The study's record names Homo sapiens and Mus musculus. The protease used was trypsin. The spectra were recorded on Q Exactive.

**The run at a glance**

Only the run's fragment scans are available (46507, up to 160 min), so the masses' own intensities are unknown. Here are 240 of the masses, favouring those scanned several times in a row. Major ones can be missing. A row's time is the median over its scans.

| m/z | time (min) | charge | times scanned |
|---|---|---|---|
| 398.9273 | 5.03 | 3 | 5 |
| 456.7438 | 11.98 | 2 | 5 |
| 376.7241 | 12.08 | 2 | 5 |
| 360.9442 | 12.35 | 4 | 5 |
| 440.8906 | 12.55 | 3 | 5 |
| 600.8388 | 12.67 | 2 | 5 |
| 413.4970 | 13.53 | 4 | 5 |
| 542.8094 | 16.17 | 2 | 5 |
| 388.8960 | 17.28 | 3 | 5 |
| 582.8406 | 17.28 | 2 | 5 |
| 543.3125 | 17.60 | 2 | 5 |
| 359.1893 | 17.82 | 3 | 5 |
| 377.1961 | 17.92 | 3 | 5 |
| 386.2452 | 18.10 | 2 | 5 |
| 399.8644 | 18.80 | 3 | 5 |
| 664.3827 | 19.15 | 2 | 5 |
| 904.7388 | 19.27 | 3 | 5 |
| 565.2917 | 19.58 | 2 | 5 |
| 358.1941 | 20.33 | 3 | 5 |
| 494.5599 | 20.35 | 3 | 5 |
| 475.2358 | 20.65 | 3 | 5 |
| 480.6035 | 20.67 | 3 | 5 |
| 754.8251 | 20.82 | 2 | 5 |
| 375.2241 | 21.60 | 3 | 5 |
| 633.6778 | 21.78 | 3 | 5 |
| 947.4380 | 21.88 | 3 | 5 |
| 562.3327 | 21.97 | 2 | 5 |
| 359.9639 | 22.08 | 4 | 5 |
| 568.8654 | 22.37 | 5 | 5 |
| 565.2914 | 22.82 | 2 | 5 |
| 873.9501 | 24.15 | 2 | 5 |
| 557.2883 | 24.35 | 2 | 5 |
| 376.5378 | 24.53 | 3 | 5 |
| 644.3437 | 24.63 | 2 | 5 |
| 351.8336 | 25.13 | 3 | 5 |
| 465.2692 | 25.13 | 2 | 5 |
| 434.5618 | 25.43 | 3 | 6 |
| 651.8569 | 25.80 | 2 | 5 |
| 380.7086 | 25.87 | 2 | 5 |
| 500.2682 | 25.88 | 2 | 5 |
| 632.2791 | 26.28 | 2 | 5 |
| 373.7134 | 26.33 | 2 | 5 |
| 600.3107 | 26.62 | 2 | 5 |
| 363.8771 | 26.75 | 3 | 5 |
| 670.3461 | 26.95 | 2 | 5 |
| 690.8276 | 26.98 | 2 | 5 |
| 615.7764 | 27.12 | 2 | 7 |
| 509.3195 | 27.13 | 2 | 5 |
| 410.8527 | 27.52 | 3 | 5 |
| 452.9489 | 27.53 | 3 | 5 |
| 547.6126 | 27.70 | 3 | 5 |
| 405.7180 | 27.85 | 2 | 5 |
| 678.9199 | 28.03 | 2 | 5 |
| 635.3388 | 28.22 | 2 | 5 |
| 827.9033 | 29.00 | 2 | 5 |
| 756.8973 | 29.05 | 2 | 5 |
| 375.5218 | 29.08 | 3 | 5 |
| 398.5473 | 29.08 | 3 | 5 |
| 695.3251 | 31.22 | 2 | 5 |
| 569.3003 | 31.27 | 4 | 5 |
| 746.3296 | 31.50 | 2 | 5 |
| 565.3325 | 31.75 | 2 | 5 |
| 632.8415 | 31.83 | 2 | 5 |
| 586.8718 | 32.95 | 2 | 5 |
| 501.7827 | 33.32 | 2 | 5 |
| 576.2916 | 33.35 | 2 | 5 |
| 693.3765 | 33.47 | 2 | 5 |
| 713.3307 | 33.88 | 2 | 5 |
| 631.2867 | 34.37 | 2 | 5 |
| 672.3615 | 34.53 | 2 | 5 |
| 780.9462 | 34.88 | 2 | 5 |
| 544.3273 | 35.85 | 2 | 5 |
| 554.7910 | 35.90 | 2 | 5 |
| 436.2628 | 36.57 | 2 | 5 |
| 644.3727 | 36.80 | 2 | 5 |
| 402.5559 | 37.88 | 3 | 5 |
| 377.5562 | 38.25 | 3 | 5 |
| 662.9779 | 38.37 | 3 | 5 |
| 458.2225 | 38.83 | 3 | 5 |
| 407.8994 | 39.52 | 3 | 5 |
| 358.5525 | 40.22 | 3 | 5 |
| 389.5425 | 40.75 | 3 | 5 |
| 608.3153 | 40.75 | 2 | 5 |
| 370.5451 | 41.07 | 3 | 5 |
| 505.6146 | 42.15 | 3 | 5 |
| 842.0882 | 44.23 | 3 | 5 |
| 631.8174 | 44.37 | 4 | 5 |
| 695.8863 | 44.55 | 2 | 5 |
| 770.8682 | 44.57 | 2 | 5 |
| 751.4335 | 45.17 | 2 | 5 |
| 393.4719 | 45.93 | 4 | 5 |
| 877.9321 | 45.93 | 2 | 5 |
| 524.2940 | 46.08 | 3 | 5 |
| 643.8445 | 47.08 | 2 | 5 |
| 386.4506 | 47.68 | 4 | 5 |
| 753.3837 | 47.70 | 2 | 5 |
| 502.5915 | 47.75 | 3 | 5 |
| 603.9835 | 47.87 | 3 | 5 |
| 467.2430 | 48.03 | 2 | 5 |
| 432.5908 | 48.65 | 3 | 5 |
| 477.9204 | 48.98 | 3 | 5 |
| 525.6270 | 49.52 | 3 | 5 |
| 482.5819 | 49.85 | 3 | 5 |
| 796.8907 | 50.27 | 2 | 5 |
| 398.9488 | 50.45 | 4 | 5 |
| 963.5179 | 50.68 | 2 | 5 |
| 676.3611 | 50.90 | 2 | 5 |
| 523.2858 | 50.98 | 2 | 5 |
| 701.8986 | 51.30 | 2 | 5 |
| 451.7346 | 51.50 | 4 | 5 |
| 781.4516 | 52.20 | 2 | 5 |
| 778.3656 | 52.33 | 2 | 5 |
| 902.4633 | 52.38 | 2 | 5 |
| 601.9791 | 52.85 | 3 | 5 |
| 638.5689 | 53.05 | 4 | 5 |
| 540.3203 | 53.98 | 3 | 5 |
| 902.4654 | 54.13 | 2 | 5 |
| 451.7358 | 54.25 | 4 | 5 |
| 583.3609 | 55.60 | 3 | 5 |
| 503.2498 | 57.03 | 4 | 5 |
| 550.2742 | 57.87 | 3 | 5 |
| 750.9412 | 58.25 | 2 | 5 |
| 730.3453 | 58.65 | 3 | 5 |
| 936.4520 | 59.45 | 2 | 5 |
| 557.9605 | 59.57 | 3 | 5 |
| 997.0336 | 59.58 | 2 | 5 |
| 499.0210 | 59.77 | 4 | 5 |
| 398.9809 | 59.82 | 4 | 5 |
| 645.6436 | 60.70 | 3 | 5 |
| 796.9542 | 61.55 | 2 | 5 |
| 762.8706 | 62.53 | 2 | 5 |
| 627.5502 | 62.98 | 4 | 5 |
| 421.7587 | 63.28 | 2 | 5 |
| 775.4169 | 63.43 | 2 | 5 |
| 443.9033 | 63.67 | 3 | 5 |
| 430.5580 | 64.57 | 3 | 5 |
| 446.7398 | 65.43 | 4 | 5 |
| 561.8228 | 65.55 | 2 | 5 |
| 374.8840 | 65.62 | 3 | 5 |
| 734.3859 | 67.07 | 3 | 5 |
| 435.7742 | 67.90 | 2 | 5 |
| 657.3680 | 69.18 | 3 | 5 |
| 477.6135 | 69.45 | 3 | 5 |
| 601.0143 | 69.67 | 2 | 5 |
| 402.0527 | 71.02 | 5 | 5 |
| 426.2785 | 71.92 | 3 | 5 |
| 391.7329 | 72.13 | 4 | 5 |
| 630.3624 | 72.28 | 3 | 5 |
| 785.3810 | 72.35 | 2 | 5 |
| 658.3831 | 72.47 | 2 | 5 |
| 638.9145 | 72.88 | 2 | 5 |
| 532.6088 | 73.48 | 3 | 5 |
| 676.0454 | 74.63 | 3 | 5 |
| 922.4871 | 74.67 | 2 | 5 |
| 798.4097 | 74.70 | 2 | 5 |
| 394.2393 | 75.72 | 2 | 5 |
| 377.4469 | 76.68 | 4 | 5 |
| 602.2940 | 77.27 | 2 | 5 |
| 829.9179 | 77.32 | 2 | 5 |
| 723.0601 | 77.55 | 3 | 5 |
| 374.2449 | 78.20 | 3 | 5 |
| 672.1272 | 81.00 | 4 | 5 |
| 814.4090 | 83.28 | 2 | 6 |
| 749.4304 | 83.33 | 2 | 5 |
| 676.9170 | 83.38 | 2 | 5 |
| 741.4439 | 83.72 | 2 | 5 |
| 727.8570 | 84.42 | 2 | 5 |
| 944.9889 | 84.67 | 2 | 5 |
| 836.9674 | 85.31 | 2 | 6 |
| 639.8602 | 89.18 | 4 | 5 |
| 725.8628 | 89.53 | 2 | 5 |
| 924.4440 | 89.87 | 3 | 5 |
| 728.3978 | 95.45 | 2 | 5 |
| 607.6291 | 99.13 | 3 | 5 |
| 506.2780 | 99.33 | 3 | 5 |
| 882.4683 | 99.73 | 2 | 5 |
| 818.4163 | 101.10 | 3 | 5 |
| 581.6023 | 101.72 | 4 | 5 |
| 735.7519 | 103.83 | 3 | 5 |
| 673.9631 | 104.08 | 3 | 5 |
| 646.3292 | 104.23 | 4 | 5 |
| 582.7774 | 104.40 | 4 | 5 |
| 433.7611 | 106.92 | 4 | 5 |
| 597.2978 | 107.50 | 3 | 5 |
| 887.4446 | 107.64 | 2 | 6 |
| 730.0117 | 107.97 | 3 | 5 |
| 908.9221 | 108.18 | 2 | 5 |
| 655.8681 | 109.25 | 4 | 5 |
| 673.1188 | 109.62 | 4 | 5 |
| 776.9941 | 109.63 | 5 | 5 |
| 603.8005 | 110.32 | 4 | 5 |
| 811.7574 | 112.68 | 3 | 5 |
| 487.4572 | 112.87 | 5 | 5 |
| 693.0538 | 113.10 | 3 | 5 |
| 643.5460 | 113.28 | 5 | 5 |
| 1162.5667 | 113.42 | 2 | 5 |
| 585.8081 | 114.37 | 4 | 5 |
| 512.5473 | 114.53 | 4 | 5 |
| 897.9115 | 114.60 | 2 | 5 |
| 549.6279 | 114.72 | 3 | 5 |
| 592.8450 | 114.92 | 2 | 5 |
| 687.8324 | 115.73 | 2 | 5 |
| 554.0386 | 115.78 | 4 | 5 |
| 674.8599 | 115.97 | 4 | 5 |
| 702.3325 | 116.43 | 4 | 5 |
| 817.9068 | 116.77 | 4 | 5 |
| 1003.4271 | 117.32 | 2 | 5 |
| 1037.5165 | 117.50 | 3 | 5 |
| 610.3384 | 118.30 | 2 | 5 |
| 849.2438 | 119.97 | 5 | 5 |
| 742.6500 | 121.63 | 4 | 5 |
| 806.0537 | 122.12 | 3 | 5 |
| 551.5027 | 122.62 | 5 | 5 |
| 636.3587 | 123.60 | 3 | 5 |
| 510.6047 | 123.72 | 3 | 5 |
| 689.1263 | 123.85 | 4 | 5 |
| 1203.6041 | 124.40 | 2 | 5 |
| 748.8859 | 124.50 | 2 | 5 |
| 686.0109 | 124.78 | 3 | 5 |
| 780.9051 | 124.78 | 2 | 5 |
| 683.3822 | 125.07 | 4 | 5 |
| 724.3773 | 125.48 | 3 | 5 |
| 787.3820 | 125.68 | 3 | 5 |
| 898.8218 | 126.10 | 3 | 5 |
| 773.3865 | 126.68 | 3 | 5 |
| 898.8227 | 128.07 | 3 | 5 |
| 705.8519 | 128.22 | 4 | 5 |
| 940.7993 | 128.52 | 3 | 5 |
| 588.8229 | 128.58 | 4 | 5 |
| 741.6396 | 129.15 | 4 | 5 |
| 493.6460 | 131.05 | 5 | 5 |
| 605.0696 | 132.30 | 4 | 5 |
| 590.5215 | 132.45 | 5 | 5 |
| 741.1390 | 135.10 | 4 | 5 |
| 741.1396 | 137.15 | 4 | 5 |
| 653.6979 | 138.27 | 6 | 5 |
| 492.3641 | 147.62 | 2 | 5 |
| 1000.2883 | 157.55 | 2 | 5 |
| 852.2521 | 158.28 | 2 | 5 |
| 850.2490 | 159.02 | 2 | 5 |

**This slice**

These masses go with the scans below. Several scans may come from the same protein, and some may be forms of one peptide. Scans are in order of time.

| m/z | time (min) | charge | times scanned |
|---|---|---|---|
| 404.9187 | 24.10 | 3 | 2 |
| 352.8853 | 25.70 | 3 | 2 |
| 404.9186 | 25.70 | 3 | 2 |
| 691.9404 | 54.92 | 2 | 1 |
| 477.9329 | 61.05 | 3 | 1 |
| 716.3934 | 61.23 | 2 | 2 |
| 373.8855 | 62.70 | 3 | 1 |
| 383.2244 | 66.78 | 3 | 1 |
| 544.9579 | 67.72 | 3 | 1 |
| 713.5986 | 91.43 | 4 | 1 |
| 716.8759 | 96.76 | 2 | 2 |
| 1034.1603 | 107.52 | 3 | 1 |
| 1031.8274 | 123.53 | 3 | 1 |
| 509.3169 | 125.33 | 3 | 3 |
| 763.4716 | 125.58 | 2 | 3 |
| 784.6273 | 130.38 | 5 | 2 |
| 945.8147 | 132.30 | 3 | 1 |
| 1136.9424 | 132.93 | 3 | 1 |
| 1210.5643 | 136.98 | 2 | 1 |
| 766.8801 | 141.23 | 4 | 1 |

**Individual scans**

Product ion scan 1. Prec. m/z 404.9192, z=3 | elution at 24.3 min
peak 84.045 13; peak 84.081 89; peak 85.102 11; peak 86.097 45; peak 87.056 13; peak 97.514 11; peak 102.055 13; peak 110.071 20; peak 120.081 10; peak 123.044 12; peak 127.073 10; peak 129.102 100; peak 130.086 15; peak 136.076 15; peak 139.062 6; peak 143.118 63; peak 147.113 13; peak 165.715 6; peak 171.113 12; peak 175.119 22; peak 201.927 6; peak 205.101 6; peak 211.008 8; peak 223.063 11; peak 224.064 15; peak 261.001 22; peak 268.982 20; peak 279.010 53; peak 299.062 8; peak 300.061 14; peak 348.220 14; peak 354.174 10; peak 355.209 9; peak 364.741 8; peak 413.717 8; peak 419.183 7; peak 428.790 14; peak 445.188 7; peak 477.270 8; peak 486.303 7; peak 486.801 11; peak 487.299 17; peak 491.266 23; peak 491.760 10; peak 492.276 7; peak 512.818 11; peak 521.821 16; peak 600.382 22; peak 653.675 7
Ion assignments: 175.119 y1+ +R; 487.299 y4+ +SPK; 600.382 y5+ +I; 364.741 y6++ +K; 428.790 y7++ +K; 486.303 y8++ +D; 521.821 y9++ +A; 171.113 b2+ +GL; 512.818 y9-H2O++; 143.118 a2+; 84.081 immonium K-NH3; 86.097 immonium L/I
Peptide call: GLADKKISPKR, probability 0.99

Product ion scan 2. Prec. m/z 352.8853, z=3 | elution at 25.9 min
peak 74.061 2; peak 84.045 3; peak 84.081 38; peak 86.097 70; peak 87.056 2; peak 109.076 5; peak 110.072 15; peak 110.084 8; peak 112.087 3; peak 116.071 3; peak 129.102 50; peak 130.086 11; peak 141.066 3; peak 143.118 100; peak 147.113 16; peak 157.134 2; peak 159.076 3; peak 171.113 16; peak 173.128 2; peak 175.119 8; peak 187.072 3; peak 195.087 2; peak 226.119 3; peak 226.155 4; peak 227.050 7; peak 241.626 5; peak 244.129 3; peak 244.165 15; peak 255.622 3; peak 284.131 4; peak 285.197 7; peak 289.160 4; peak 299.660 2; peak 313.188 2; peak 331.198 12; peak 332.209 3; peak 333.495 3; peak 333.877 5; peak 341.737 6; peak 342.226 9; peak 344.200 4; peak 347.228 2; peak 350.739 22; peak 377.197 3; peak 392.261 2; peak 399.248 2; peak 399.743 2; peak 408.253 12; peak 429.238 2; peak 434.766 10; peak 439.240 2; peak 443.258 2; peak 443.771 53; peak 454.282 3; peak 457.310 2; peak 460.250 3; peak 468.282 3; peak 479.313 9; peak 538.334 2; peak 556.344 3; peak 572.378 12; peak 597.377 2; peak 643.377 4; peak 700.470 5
Compared with scan 1, this peptide measures about 156.10 Da lighter. Recurring here: that scan's b2+. Shifted by that mass, divided by the ion's charge: that scan's y4+ to 331.198 (y3+ here), y7++ to 350.739 (y6++ here), y8++ to 408.253 (y7++ here), y9++ to 443.771 (y8++ here).
Ion assignments: 147.113 y1+ +K; 74.061 y1++; 244.165 y2+ +P; 331.198 y3+ +S; 572.378 y5+ +KI; 700.470 y6+ +K; 350.739 y6++; 408.253 y7++ +D; 443.771 y8++ +A; 333.877 y9+++ +L; 171.113 b2+ +GL; 129.102 y1-H2O+; 130.086 y1-NH3+; 226.155 y2-H2O+; 313.188 y3-H2O+; 341.737 y6-H2O++; 342.226 y6-NH3++; 399.248 y7-H2O++; 399.743 y7-NH3++; 434.766 y8-H2O++; 143.118 a2+; 159.076 internal AD-CO; 187.072 internal AD; 244.129 internal DK; 443.258 internal ADKK; 457.310 internal KKIS; 84.081 immonium K-NH3; 86.097 immonium L/I
Peptide call: GLADKKISPK, probability 0.99

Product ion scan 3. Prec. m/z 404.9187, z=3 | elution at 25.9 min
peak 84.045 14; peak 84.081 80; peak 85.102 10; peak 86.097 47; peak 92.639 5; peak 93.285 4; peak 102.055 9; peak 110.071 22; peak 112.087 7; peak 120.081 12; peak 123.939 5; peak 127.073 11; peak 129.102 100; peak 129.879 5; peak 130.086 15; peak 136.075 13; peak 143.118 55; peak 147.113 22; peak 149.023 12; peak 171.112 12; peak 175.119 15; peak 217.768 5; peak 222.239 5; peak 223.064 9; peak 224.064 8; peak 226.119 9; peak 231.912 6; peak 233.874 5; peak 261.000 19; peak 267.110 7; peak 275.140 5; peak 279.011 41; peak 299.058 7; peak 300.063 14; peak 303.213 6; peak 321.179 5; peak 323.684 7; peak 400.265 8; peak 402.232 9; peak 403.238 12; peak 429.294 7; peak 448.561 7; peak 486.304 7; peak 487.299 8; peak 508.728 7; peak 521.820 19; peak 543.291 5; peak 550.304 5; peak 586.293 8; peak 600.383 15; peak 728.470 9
The same precursor as scan 1, but 2 min later. Recurring here: scan 1's b2+, y1+, y4+, y5+, y8++ and y9++.
Ion assignments: 175.119 y1+ +R; 303.213 y2+ +K; 400.265 y3+ +P; 487.299 y4+ +S; 600.383 y5+ +I; 728.470 y6+ +K; 486.304 y8++ +DK; 521.820 y9++ +A; 171.112 b2+ +GL; 143.118 a2+; 84.081 immonium K-NH3; 86.097 immonium L/I; 112.087 immonium R-NH3
Peptide call: GLADKKISPKR, probability 0.99

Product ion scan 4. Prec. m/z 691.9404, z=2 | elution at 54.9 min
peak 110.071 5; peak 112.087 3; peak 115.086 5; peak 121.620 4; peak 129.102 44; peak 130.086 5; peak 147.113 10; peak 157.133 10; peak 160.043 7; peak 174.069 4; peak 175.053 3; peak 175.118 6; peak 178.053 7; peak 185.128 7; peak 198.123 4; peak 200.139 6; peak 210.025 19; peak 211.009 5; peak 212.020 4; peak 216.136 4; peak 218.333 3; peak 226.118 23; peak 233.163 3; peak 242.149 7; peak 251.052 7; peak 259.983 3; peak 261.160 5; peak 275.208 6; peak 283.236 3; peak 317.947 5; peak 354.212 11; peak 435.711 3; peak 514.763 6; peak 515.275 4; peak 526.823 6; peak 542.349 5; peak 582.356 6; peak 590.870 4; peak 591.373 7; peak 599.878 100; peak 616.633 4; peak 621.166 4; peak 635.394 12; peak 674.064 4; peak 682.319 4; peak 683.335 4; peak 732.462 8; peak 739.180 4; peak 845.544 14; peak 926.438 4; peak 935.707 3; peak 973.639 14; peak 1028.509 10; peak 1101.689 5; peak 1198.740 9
Ion assignments: 147.113 y1+ +K; 275.208 y2+ +K; 732.462 y7+; 845.544 y8+ +L; 973.639 y9+ +K; 1101.689 y10+ +Q; 1198.740 y11+ +P; 599.878 y11++; 635.394 y12++ +A; 185.128 b2+ +LA; 129.102 y1-H2O+; 130.086 y1-NH3+; 542.349 y10-H2O++; 590.870 y11-H2O++; 157.133 a2+; 198.123 internal PQ-CO; 226.118 internal PQ; 354.212 internal PQK
Peptide call: LAPQKLSVGTLKK, probability 0.99

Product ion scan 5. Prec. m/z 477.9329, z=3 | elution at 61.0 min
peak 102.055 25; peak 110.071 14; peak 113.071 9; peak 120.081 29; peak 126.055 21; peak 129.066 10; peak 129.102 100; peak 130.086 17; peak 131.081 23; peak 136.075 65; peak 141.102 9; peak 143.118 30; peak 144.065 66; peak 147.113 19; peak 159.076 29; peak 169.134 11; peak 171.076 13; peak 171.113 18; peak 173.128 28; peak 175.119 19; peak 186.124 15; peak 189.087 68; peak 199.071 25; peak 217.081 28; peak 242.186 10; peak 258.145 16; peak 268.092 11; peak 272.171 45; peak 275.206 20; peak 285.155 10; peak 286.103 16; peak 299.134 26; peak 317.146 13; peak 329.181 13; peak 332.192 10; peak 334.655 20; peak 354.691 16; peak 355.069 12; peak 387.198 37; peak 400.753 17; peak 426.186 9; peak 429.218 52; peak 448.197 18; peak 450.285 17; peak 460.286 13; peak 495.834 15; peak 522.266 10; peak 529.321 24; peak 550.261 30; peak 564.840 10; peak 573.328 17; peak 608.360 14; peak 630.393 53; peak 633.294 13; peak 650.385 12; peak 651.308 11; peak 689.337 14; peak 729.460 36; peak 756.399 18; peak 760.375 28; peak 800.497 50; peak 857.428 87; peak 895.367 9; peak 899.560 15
Ion assignments: 147.113 y1+ +K; 332.192 y3+ +QG; 460.286 y4+ +K; 630.393 y6+ +GL; 729.460 y7+ +V; 800.497 y8+ +A; 400.753 y8++; 899.560 y9+ +V; 450.285 y9++; 529.321 y11++ +SA; 564.840 y12++ +A; 608.360 y13++ +S; 217.081 b2+ +DT; 129.102 y1-H2O+; 130.086 y1-NH3+; 186.124 y2-H2O+; 199.071 b2-H2O+; 286.103 b3-H2O+; 189.087 a2+; 258.145 internal SAV; 317.146 internal SASA; 329.181 internal ASAV
Peptide call: DTSASAVAVGLKQGK, probability 0.99
Looks chimeric with: RETYTEDFIKK/3 at m/z 477.25, with 275.206 y2+; 387.198 b3+; 550.261 b4+; 650.385 y5+; 651.308 b5+

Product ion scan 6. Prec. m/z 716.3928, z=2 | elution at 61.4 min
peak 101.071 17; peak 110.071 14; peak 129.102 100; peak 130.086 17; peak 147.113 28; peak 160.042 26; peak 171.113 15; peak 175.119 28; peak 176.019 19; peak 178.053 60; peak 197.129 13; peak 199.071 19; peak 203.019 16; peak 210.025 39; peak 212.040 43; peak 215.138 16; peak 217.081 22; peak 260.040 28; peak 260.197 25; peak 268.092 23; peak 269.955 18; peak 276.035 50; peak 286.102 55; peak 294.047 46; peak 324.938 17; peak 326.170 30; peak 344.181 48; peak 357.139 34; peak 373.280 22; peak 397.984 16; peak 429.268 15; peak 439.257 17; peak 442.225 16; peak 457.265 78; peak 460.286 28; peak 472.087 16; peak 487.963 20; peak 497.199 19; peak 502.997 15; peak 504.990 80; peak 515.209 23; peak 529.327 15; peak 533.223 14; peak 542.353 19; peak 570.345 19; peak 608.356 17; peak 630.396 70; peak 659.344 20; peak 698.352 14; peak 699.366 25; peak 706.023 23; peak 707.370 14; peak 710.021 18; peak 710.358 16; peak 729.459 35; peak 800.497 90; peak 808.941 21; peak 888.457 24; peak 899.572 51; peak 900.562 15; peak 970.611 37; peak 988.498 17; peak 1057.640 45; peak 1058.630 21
The same neutral mass as scan 5, at another charge and at about the same time. Recurring here: that scan's y1+, y4+, y6+, y7+, y8+, y9+, y11++ and y13++.
Ion assignments: 147.113 y1+ +K; 460.286 y4+ +KQG; 630.396 y6+ +GL; 729.459 y7+ +V; 800.497 y8+ +A; 899.572 y9+ +V; 970.611 y10+ +A; 1057.640 y11+ +S; 529.327 y11++; 608.356 y13++ +SA; 217.081 b2+ +DT; 533.223 b6+; 129.102 y1-H2O+; 130.086 y1-NH3+; 199.071 b2-H2O+; 286.102 b3-H2O+; 357.139 b4-H2O+; 515.209 b6-H2O+; 101.071 immonium Q
Peptide call: DTSASAVAVGLKQGK, probability 0.99

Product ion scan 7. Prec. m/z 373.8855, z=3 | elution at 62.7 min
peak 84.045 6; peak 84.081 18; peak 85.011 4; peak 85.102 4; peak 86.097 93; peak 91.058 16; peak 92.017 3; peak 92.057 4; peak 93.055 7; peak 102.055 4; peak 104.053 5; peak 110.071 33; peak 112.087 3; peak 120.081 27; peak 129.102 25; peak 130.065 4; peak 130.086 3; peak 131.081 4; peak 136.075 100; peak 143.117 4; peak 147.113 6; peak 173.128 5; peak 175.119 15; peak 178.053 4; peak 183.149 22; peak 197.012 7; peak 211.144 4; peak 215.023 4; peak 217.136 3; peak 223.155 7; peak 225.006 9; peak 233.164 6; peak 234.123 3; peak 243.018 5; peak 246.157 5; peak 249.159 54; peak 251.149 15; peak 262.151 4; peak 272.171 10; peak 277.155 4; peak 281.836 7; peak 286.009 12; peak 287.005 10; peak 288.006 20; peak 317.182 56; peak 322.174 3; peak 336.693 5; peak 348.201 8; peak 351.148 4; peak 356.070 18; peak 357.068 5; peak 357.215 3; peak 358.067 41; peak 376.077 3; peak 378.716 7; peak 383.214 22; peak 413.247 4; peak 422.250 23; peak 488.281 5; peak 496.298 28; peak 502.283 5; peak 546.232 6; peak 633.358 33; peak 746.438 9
Ion assignments: 175.119 y1+ +R; 246.157 y2+ +A; 383.214 y3+ +H; 496.298 y4+ +L; 633.358 y5+ +H; 317.182 y5++; 746.438 y6+ +L; 422.250 y7++ +P; 281.836 y7+++; 277.155 b2+ +YI; 249.159 a2+; 183.149 internal IP-CO; 211.144 internal IP; 223.155 internal LH-CO; 251.149 internal LH; 348.201 internal PLH; 86.097 immonium L/I; 110.071 immonium H; 112.087 immonium R-NH3; 136.075 immonium Y
Peptide call: YIPLHLHAR, probability 0.99

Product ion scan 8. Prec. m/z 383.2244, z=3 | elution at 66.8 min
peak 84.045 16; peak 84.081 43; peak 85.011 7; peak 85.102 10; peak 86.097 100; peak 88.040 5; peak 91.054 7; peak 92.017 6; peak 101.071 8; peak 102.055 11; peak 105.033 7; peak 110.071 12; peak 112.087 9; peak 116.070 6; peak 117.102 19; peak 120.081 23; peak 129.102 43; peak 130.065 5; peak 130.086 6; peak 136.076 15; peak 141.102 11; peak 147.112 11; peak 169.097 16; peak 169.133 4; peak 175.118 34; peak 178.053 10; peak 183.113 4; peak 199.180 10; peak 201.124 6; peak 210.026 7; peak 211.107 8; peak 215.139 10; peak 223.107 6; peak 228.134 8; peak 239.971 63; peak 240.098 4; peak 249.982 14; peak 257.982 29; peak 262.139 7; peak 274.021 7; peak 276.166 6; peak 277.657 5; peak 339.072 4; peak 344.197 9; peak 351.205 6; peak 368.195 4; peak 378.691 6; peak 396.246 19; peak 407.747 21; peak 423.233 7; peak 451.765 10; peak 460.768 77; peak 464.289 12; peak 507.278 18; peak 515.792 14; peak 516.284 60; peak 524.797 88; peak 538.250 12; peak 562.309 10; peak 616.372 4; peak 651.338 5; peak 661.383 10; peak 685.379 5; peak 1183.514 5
Ion assignments: 175.118 y1+ +R; 276.166 y2+ +T; 423.233 y3+ +F; 396.246 y6++ +IVR; 460.768 y7++ +E; 524.797 y8++ +Q; 228.134 b2+ +VQ; 562.309 y4-NH3+; 451.765 y7-H2O++; 515.792 y8-H2O++; 516.284 y8-NH3++; 211.107 b2-NH3+; 84.045 immonium E-H2O; 86.097 immonium L/I; 101.071 immonium Q; 102.055 immonium E; 112.087 immonium R-NH3; 120.081 immonium F
Peptide call: VQEIVRFTR, probability 0.99

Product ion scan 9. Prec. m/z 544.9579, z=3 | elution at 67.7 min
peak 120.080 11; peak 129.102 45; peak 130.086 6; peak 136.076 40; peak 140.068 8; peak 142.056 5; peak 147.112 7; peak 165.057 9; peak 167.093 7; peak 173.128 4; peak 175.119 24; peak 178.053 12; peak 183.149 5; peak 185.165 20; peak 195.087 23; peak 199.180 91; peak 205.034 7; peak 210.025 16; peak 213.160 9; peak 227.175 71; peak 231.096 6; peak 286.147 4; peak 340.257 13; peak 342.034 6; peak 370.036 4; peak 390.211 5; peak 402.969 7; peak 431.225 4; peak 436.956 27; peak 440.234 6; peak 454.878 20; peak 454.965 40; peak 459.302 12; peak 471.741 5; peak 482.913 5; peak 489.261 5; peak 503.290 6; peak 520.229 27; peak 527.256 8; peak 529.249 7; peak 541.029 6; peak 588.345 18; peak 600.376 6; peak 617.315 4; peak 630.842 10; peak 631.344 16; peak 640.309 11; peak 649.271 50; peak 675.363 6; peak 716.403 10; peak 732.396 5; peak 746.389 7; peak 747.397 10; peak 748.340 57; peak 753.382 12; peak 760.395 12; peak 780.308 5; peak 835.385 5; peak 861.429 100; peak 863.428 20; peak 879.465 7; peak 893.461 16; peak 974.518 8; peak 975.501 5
Ion assignments: 175.119 y1+ +R; 459.302 y4+ +GVK; 588.345 y5+ +E; 716.403 y6+ +Q; 879.465 y7+ +Y; 440.234 y7++; 640.309 b6+; 753.382 b7+ +I; 120.080 immonium F; 136.076 immonium Y
Peptide call: SGKGFYIYQEGVKR isolated at M+1, probability 0.90

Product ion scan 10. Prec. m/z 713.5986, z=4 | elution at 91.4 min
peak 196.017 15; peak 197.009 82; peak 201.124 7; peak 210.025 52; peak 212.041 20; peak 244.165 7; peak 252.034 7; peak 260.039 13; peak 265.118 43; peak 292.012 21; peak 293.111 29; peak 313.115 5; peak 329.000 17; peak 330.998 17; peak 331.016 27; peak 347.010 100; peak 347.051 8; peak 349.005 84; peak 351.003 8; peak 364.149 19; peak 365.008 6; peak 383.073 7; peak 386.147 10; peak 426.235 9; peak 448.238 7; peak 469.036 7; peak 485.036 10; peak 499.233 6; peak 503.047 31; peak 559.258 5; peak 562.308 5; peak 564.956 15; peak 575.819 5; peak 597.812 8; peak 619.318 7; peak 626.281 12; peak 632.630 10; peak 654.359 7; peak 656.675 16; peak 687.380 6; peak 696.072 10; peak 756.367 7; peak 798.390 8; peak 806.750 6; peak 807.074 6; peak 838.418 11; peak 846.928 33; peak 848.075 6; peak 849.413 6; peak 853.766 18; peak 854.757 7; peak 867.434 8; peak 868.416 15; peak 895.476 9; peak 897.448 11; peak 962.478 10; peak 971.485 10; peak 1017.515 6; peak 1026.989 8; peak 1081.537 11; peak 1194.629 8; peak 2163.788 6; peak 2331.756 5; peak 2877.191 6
Ion assignments: 687.380 y6+; 895.476 y8+ +HA; 448.238 y8++; 1081.537 y10+ +AD; 1194.629 y11+ +L; 597.812 y11++; 654.359 y12++ +L; 798.390 y14++ +C[+57.0215]Q; 846.928 y15++ +P; 564.956 y15+++; 897.448 y16++ +T; 853.766 y23+++; 293.111 b2+ +YE; 364.149 b3+ +A; 838.418 y15-NH3++; 962.478 y17-NH3++; 265.118 a2+; 386.147 internal PC[+57.0215]Q; 499.233 internal PC[+57.0215]QL
Peptide call: YEAAYGKQFTPC[+57.0215]QLLADHANSPNKK, probability 0.90

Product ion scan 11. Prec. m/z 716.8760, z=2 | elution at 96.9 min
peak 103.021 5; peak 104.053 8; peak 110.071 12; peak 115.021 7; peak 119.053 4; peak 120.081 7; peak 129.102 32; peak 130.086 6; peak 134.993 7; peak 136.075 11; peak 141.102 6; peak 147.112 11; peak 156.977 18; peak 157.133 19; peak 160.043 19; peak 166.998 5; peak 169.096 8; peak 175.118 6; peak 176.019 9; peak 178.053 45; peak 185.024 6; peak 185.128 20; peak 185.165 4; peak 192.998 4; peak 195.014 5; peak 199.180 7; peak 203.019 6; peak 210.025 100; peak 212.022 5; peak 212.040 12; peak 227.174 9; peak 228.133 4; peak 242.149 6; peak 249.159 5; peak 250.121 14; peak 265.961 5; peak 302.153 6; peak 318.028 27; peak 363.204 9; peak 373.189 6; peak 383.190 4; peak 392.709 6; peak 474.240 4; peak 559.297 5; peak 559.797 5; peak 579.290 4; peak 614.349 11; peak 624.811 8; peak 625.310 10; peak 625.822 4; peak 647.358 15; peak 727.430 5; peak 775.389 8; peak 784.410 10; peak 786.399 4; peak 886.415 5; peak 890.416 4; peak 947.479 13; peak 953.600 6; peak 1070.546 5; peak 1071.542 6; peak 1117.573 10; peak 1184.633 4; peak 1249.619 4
Ion assignments: 147.112 y1+ +K; 250.121 y2+ +C; 363.204 y3+ +L; 647.358 y6+ +GQV; 784.410 y7+ +H; 392.709 y7++; 947.479 y8+ +Y; 474.240 y8++; 1117.573 y10+ +GL; 559.297 y10++; 624.811 y11++ +M; 185.128 b2+ +AL; 373.189 b4+ +MG; 786.399 b7+ +LYH; 1070.546 b10+ +GQV; 129.102 y1-H2O+; 130.086 y1-NH3+; 157.133 a2+; 302.153 internal LMG; 104.053 immonium M; 110.071 immonium H; 136.075 immonium Y; 559.797 y10++ 13C; 625.310 y11++ 13C; 1071.542 b10+ 13C
Peptide call: ALMGLYHGQVLCK, probability 0.99

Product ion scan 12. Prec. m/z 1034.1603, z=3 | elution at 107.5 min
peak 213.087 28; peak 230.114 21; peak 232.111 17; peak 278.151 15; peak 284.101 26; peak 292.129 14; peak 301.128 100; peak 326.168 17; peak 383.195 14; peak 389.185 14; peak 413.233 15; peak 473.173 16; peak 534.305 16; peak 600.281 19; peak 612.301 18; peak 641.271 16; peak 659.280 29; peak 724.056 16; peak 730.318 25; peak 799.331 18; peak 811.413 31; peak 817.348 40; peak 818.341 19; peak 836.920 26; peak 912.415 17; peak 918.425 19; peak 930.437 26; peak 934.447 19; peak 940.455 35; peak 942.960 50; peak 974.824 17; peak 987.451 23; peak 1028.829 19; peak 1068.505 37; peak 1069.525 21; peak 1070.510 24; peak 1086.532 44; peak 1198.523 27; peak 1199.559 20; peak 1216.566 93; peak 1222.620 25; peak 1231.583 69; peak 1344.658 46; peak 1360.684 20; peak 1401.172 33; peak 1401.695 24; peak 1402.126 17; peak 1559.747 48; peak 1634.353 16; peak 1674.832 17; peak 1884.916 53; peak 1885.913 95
Ion assignments: 278.151 y2+ +MK; 534.305 y4+ +KQ; 811.413 y6+ +NY; 940.455 y7+ +E; 1068.505 y8+ +Q; 1231.583 y9+ +Y; 1344.658 y10+ +L; 1559.747 y13+ +GSA; 836.920 y14++ +L; 1884.916 y16+ +PD; 942.960 y16++; 301.128 b2+ +YH; 473.173 b4+ +GD; 659.280 b6+ +SV; 730.318 b7+ +A; 817.348 b8+ +S; 930.437 b9+ +L; 987.451 b10+ +G; 1216.566 b12+ +TQ; 389.185 y3-NH3+; 934.447 y16-NH3++; 641.271 b6-H2O+; 799.331 b8-H2O+; 912.415 b9-H2O+; 213.087 internal PD; 230.114 internal TQ; 292.129 internal YQ; 326.168 internal PDL; 383.195 internal PDLG; 1885.913 y16+ 13C
Peptide call: YHGDSVASLGTQPDLGSALYQENYKQMK, probability 0.99

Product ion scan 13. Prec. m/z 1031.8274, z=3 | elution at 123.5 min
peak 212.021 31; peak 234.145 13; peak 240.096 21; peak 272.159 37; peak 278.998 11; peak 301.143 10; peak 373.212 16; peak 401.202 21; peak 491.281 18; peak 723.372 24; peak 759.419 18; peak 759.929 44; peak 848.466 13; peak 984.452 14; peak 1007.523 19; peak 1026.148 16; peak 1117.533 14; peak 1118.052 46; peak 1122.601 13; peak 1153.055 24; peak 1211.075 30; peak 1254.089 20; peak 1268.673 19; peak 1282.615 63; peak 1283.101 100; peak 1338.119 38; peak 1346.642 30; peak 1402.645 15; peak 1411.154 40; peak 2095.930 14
Ion assignments: 234.145 y2+ +SK; 491.281 y4+ +KE; 723.372 y6+ +MT; 1268.673 y11+; 1007.523 y17++; 1117.533 y19++ +GY; 1153.055 y20++ +A; 1254.089 y22++ +SD; 1282.615 y23++ +G; 1346.642 y24++ +Q; 1411.154 y25++ +E; 272.159 b3+ +TGI; 401.202 b4+ +E; 1338.119 y24-NH3++; 1402.645 y25-NH3++
Peptide call: TGIEQGSDAGYLC[+57.0215]ESQKFGELVMTKESK isolated at M+1, probability 0.90

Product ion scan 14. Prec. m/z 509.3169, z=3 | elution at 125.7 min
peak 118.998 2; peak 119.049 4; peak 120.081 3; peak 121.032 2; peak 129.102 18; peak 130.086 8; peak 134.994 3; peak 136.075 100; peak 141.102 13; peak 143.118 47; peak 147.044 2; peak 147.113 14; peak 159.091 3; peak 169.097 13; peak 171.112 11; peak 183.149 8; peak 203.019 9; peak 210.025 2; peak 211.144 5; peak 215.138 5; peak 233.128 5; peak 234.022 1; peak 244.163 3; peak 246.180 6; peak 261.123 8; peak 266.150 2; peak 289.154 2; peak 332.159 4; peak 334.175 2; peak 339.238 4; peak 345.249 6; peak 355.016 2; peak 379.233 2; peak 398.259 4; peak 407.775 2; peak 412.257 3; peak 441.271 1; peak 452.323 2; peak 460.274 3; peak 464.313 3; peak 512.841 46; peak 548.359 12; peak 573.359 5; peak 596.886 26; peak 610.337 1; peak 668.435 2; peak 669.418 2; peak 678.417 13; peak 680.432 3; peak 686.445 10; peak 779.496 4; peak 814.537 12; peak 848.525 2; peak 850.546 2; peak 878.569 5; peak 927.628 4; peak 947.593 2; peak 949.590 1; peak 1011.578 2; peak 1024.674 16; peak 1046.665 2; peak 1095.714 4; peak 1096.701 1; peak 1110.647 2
Ion assignments: 147.113 y1+ +K; 246.180 y2+ +V; 345.249 y3+ +V; 460.274 y4+ +D; 573.359 y5+ +I; 686.445 y6+ +I; 814.537 y7+ +K; 407.775 y7++; 927.628 y8+ +L; 464.313 y8++; 1024.674 y9+ +P; 512.841 y9++; 1095.714 y10+ +A; 548.359 y10++; 596.886 y11++ +P; 398.259 y11+++; 678.417 y12++ +Y; 171.112 b2+ +GL; 334.175 b3+ +Y; 129.102 y1-H2O+; 130.086 y1-NH3+; 668.435 y6-H2O+; 669.418 y6-NH3+; 143.118 a2+; 141.102 internal PA-CO; 169.097 internal PA; 183.149 internal PL-CO; 211.144 internal PL; 233.128 internal YP-CO; 261.123 internal YP; 266.150 internal PAP; 332.159 internal YPA; 339.238 internal PLK; 379.233 internal PAPL; 441.271 internal IIDV; 452.323 internal PLKI; 680.432 internal PLKIID; 136.075 immonium Y
Peptide call: GLYPAPLKIIDVVK, probability 0.99

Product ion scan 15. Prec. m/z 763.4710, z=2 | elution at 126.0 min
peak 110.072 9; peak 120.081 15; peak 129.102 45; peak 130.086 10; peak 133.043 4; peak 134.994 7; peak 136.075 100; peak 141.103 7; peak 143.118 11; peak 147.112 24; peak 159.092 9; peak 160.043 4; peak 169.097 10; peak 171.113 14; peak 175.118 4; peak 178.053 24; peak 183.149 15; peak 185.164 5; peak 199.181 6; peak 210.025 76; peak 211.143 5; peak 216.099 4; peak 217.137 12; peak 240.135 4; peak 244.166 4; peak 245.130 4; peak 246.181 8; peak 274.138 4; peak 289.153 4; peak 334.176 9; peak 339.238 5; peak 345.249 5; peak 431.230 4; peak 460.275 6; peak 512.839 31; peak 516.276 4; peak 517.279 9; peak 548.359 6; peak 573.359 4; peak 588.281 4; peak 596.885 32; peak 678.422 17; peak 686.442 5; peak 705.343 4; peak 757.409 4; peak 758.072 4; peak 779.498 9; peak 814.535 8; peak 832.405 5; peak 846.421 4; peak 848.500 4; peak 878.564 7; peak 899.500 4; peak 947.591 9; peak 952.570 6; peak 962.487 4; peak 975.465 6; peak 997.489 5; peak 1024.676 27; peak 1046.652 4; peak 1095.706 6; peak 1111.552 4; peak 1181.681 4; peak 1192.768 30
The same neutral mass as scan 14, in a different charge state and at about the same time. Shared peaks include scan 14's y6+, y7+, y9+, y9++, y10+, y10++, y11++ and y12++.
Ion assignments: 147.112 y1+ +K; 246.181 y2+ +V; 345.249 y3+ +V; 460.275 y4+ +D; 573.359 y5+ +I; 686.442 y6+ +I; 814.535 y7+ +K; 1024.676 y9+ +PL; 512.839 y9++; 1095.706 y10+ +A; 548.359 y10++; 1192.768 y11+ +P; 596.885 y11++; 678.422 y12++ +Y; 171.113 b2+ +GL; 334.176 b3+ +Y; 431.230 b4+ +P; 1181.681 b11+; 129.102 y1-H2O+; 130.086 y1-NH3+; 143.118 a2+; 141.103 internal PA-CO; 169.097 internal PA; 183.149 internal PL-CO; 211.143 internal PL; 339.238 internal PLK; 136.075 immonium Y
Peptide call: GLYPAPLKIIDVVK, probability 0.99

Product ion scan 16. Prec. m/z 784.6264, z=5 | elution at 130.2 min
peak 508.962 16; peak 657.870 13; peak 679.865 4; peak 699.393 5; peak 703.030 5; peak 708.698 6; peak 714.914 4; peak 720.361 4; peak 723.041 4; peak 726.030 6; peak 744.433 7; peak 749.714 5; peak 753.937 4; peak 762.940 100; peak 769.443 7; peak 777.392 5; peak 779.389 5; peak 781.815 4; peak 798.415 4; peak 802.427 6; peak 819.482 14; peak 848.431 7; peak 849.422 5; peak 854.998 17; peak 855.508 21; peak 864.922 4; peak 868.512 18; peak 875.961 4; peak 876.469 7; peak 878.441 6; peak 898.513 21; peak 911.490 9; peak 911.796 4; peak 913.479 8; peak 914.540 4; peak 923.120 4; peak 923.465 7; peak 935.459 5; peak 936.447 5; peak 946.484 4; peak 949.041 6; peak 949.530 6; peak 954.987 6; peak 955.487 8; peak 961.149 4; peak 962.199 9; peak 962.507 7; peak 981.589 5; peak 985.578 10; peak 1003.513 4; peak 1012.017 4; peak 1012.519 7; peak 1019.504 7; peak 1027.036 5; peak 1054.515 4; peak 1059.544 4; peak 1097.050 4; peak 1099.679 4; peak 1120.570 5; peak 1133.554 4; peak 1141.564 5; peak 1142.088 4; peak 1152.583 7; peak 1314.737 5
Ion assignments: 744.433 y6+; 914.540 y8+ +AV; 985.578 y9+ +A; 1314.737 y12+ +SEI; 657.870 y12++; 762.940 y14++ +PI; 508.962 y14+++; 819.482 y15++ +L; 854.998 y16++ +A; 898.513 y17++ +S; 949.041 y18++ +T; 769.443 b7+; 868.512 b8+ +V; 981.589 b9+ +I; 802.427 b14++; 875.961 b15++ +F; 911.490 b16++ +A; 954.987 b17++ +S; 1012.017 b18++ +N; 708.698 b19+++ +T; 1141.564 b21++ +SA; 753.937 y14-H2O++; 946.484 b17-NH3++; 1003.513 b18-NH3++; 1097.050 b20-H2O++; 876.469 b15++ 13C; 955.487 b17++ 13C; 1012.519 b18++ 13C
Peptide call: VLKEVEAVIPDHC[+57.0215]IFASNTSALPISEIAAVSKRPEK, probability 0.90

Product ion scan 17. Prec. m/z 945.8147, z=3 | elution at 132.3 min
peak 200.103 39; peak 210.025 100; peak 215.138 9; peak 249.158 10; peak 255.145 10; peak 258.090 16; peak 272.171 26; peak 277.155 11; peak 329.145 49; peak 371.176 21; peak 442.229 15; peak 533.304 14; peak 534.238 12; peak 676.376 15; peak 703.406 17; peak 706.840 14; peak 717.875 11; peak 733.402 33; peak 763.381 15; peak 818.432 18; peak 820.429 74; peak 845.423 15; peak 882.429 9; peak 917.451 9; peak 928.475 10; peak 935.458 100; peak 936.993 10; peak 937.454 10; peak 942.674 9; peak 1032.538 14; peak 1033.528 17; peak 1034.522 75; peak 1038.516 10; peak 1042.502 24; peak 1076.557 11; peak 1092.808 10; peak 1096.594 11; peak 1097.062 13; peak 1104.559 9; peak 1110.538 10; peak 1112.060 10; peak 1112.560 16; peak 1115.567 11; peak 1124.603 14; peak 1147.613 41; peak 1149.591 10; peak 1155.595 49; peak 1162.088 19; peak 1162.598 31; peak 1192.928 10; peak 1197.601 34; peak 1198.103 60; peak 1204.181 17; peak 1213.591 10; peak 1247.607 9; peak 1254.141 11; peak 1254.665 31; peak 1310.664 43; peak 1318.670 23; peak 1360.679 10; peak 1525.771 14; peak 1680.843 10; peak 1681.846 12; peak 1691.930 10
Ion assignments: 272.171 y2+ +PR; 676.376 y6+; 733.402 y7+ +G; 820.429 y8+ +S; 935.458 y9+ +D; 1034.522 y10+ +V; 1147.613 y11+ +L; 1310.664 y12+ +Y; 1680.843 y15+ +PC[+57.0215]I; 1032.538 y18++ +NRL; 1162.088 y20++ +MQ; 1197.601 y21++ +A; 1254.141 y22++ +I; 1318.670 y23++ +E; 200.103 b2+ +AQ; 329.145 b3+ +E; 442.229 b4+ +I; 1042.502 b9+; 1155.595 b10+ +L; 706.840 b12++ +PC[+57.0215]; 1525.771 b13+ +I; 763.381 b13++; 255.145 y2-NH3+; 917.451 y9-H2O+; 249.158 internal IY-CO; 258.090 internal PC[+57.0215]; 277.155 internal IY; 371.176 internal LPC[+57.0215]; 534.238 internal PC[+57.0215]IY; 1162.598 y20++ 13C; 1198.103 y21++ 13C; 1681.846 y15+ 13C
Peptide call: AQEIAMQNRLPC[+57.0215]IYLVDSGGAYLPR, probability 0.99

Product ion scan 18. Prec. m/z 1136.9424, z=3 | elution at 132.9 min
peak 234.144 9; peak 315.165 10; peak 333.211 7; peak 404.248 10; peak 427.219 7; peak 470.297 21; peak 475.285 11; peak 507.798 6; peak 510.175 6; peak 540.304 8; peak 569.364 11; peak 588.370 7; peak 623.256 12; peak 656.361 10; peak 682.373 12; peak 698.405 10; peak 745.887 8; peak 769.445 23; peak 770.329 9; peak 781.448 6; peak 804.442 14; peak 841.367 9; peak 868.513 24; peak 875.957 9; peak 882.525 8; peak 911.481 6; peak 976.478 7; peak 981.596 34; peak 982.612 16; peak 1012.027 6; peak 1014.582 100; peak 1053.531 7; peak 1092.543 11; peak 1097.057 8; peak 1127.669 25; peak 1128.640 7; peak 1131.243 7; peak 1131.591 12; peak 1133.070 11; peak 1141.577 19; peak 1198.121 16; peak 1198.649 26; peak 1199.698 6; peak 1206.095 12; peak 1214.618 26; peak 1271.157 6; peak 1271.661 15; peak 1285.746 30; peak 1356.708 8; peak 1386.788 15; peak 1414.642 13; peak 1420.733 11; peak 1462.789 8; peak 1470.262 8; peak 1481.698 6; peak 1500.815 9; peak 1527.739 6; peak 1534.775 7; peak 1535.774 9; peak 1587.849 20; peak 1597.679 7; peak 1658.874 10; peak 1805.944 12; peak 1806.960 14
Against scan 16, this peptide measures about 510.29 Da lighter. Shared peaks include scan 16's b7+, b8+, b9+, b15++, b16++, b18++ and b21++. Shifted by that mass, divided by the ion's charge: scan 16's y6+ to 234.144 (y2+ here), y8+ to 404.248 (y4+ here), y9+ to 475.285 (y5+ here), y12+ to 804.442 (y8+ here), y14++ to 507.798 (y10++ here).
Ion assignments: 234.144 y2+ +SK; 333.211 y3+ +V; 404.248 y4+ +A; 475.285 y5+ +A; 588.370 y6+ +I; 804.442 y8+ +SE; 1014.582 y10+ +PI; 507.798 y10++; 1127.669 y11+ +L; 1285.746 y13+ +SA; 1386.788 y14+ +T; 1500.815 y15+ +N; 1587.849 y16+ +S; 1658.874 y17+ +A; 1805.944 y18+ +F; 1214.618 y23++; 1271.157 y24++ +I; 1420.733 y27++ +EAV; 1470.262 y28++ +V; 1534.775 y29++ +E; 470.297 b4+; 569.364 b5+ +V; 698.405 b6+ +E; 769.445 b7+ +A; 868.513 b8+ +V; 981.596 b9+ +I; 745.887 b13++; 875.957 b15++ +IF; 911.481 b16++ +A; 1012.027 b18++ +SN; 1141.577 b21++ +TSA; 1198.121 b22++ +L; 1206.095 y23-NH3++; 1053.531 b19-H2O++; 1097.057 b20-H2O++; 1133.070 b21-NH3++; 427.219 internal PISE; 510.175 internal PDHC[+57.0215]; 540.304 internal PISEI; 623.256 internal PDHC[+57.0215]I; 770.329 internal PDHC[+57.0215]IF; 1271.661 y24++ 13C; 1806.960 y18+ 13C
Peptide call: VLKEVEAVIPDHC[+57.0215]IFASNTSALPISEIAAVSK, probability 0.99

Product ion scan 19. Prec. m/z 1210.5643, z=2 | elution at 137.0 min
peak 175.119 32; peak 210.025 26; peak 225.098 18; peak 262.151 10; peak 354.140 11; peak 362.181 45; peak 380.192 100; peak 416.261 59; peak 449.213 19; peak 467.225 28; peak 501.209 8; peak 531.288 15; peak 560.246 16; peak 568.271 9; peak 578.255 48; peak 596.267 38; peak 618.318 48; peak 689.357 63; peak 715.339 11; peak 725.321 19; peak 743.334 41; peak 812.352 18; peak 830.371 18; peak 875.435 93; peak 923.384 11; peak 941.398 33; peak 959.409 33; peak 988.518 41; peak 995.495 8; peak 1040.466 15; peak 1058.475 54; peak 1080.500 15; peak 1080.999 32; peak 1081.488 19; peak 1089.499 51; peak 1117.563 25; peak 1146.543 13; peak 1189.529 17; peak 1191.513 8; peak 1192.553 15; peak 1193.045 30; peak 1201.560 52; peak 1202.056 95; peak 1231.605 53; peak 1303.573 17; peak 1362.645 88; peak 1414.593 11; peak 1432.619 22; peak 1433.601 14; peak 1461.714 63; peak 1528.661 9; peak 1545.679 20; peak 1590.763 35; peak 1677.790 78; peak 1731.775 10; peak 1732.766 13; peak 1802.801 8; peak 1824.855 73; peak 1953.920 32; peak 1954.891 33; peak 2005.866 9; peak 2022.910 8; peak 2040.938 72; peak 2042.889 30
Ion assignments: 175.119 y1+ +R; 416.261 y3+ +QI; 531.288 y4+ +D; 618.318 y5+ +S; 689.357 y6+ +A; 875.435 y7+ +W; 988.518 y8+ +I; 1117.563 y9+ +E; 1231.605 y10+ +N; 1362.645 y11+ +M; 1461.714 y12+ +V; 1590.763 y13+ +E; 1677.790 y14+ +S; 1824.855 y15+ +F; 2040.938 y17+ +SE; 1089.499 y18++ +H; 380.192 b3+ +ELH; 467.225 b4+ +S; 596.267 b5+ +E; 743.334 b6+ +F; 830.371 b7+ +S; 959.409 b8+ +E; 1058.475 b9+ +V; 1189.529 b10+ +M; 1545.679 b13+ +NEI; 1731.775 b14+ +W; 1802.801 b15+ +A; 2022.910 y17-H2O+; 1080.500 y18-H2O++; 362.181 b3-H2O+; 449.213 b4-H2O+; 578.255 b5-H2O+; 725.321 b6-H2O+; 812.352 b7-H2O+; 941.398 b8-H2O+; 1040.466 b9-H2O+; 1414.593 b12-H2O+; 1528.661 b13-NH3+; 568.271 a5+; 715.339 a6+; 1201.560 prec-H2O++; 1202.056 prec-NH3++; 225.098 internal HS; 354.140 internal HSE; 501.209 internal HSEF; 1080.999 y18-H2O++ 13C; 1732.766 b14+ 13C
Peptide call: ELHSEFSEVMNEIWASDQIR, probability 0.99

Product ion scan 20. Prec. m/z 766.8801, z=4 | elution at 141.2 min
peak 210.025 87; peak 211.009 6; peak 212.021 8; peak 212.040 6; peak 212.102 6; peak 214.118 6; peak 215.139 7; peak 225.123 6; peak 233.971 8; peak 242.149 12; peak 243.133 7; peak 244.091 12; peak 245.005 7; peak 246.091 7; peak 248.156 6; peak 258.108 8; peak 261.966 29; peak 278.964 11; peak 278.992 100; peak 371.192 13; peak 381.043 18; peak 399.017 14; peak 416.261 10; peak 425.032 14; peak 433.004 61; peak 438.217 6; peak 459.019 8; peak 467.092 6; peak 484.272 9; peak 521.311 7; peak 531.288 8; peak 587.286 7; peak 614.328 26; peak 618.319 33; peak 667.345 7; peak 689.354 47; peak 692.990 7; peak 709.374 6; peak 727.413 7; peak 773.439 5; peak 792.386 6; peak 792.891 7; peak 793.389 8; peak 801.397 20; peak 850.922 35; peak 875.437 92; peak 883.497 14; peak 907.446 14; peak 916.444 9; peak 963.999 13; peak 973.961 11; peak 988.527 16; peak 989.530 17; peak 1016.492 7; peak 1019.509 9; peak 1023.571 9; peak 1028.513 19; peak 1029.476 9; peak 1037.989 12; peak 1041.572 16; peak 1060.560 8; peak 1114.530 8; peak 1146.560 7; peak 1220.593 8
Ion assignments: 416.261 y3+ +QIR; 531.288 y4+ +D; 618.319 y5+ +S; 689.354 y6+ +A; 875.437 y7+ +W; 438.217 y7++; 988.527 y8+ +I; 214.118 b2+ +VN; 801.397 b14++; 850.922 b15++ +V; 916.444 b16++ +M; 1037.989 b18++ +NE; 792.386 b14-H2O++; 907.446 b16-H2O++; 1029.476 b18-NH3++; 792.891 b14-H2O++ 13C; 793.389 b14-H2O++ 13C2; 989.530 y8+ 13C
Peptide call: VNTLSKELHSEFSEVMNEIWASDQIR isolated at M+2, probability 0.90

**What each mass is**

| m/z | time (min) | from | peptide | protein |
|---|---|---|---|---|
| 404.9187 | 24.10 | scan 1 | GLADKKISPKR | HADHA |
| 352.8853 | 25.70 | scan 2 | GLADKKISPK | HADHA |
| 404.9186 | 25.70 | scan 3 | GLADKKISPKR | HADHA |
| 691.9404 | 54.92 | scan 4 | LAPQKLSVGTLKK | RPUSD4 |
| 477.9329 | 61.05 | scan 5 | DTSASAVAVGLKQGK | HADHA |
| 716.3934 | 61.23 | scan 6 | DTSASAVAVGLKQGK | HADHA |
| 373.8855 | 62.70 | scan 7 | YIPLHLHAR | RPUSD4 |
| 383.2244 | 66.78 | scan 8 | VQEIVRFTR | RPUSD4 |
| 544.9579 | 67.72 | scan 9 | SGKGFYIYQEGVKR isolated at M+1 | HADHA |
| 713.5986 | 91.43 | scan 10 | YEAAYGKQFTPC[+57.0215]QLLADHANSPNKK | HADHA |
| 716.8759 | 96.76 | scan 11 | ALMGLYHGQVLCK | HADHA |
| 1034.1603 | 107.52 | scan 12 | YHGDSVASLGTQPDLGSALYQENYKQMK | MCCC2 |
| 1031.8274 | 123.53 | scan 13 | TGIEQGSDAGYLC[+57.0215]ESQKFGELVMTKESK isolated at M+1 | HADHA |
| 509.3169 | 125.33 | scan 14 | GLYPAPLKIIDVVK | HADHA |
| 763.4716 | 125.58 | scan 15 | GLYPAPLKIIDVVK | HADHA |
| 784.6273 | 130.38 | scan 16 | VLKEVEAVIPDHC[+57.0215]IFASNTSALPISEIAAVSKRPEK | HADHA |
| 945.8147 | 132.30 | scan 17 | AQEIAMQNRLPC[+57.0215]IYLVDSGGAYLPR | MCCC2 |
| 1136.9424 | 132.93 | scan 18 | VLKEVEAVIPDHC[+57.0215]IFASNTSALPISEIAAVSK | HADHA |
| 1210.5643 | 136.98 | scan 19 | ELHSEFSEVMNEIWASDQIR | HADHA |
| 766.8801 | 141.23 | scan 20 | VNTLSKELHSEFSEVMNEIWASDQIR isolated at M+2 | HADHA |

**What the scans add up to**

- Scans 1, 2, 3, 5, 6, 9, 10, 11, 13, 14, 15, 16, 18, 19 and 20: 12 peptides of Trifunctional enzyme subunit alpha, mitochondrial (HADHA, P40939). These scans cover residues 61-86, 250-260, 296-350, 458-493, 520-534, 632-645 and 736-760 of its 763 residues.
- Scans 4, 7 and 8: 3 peptides of Pseudouridylate synthase RPUSD4, mitochondrial (RPUSD4, Q96CM3). These scans cover residues 73-81, 295-307 and 317-325 of its 377 residues.
- Scans 12 and 17: 2 peptides of Methylcrotonoyl-CoA carboxylase beta chain, mitochondrial (MCCC2, Q9HCC0). These scans cover residues 23-50 and 156-180 of its 563 residues.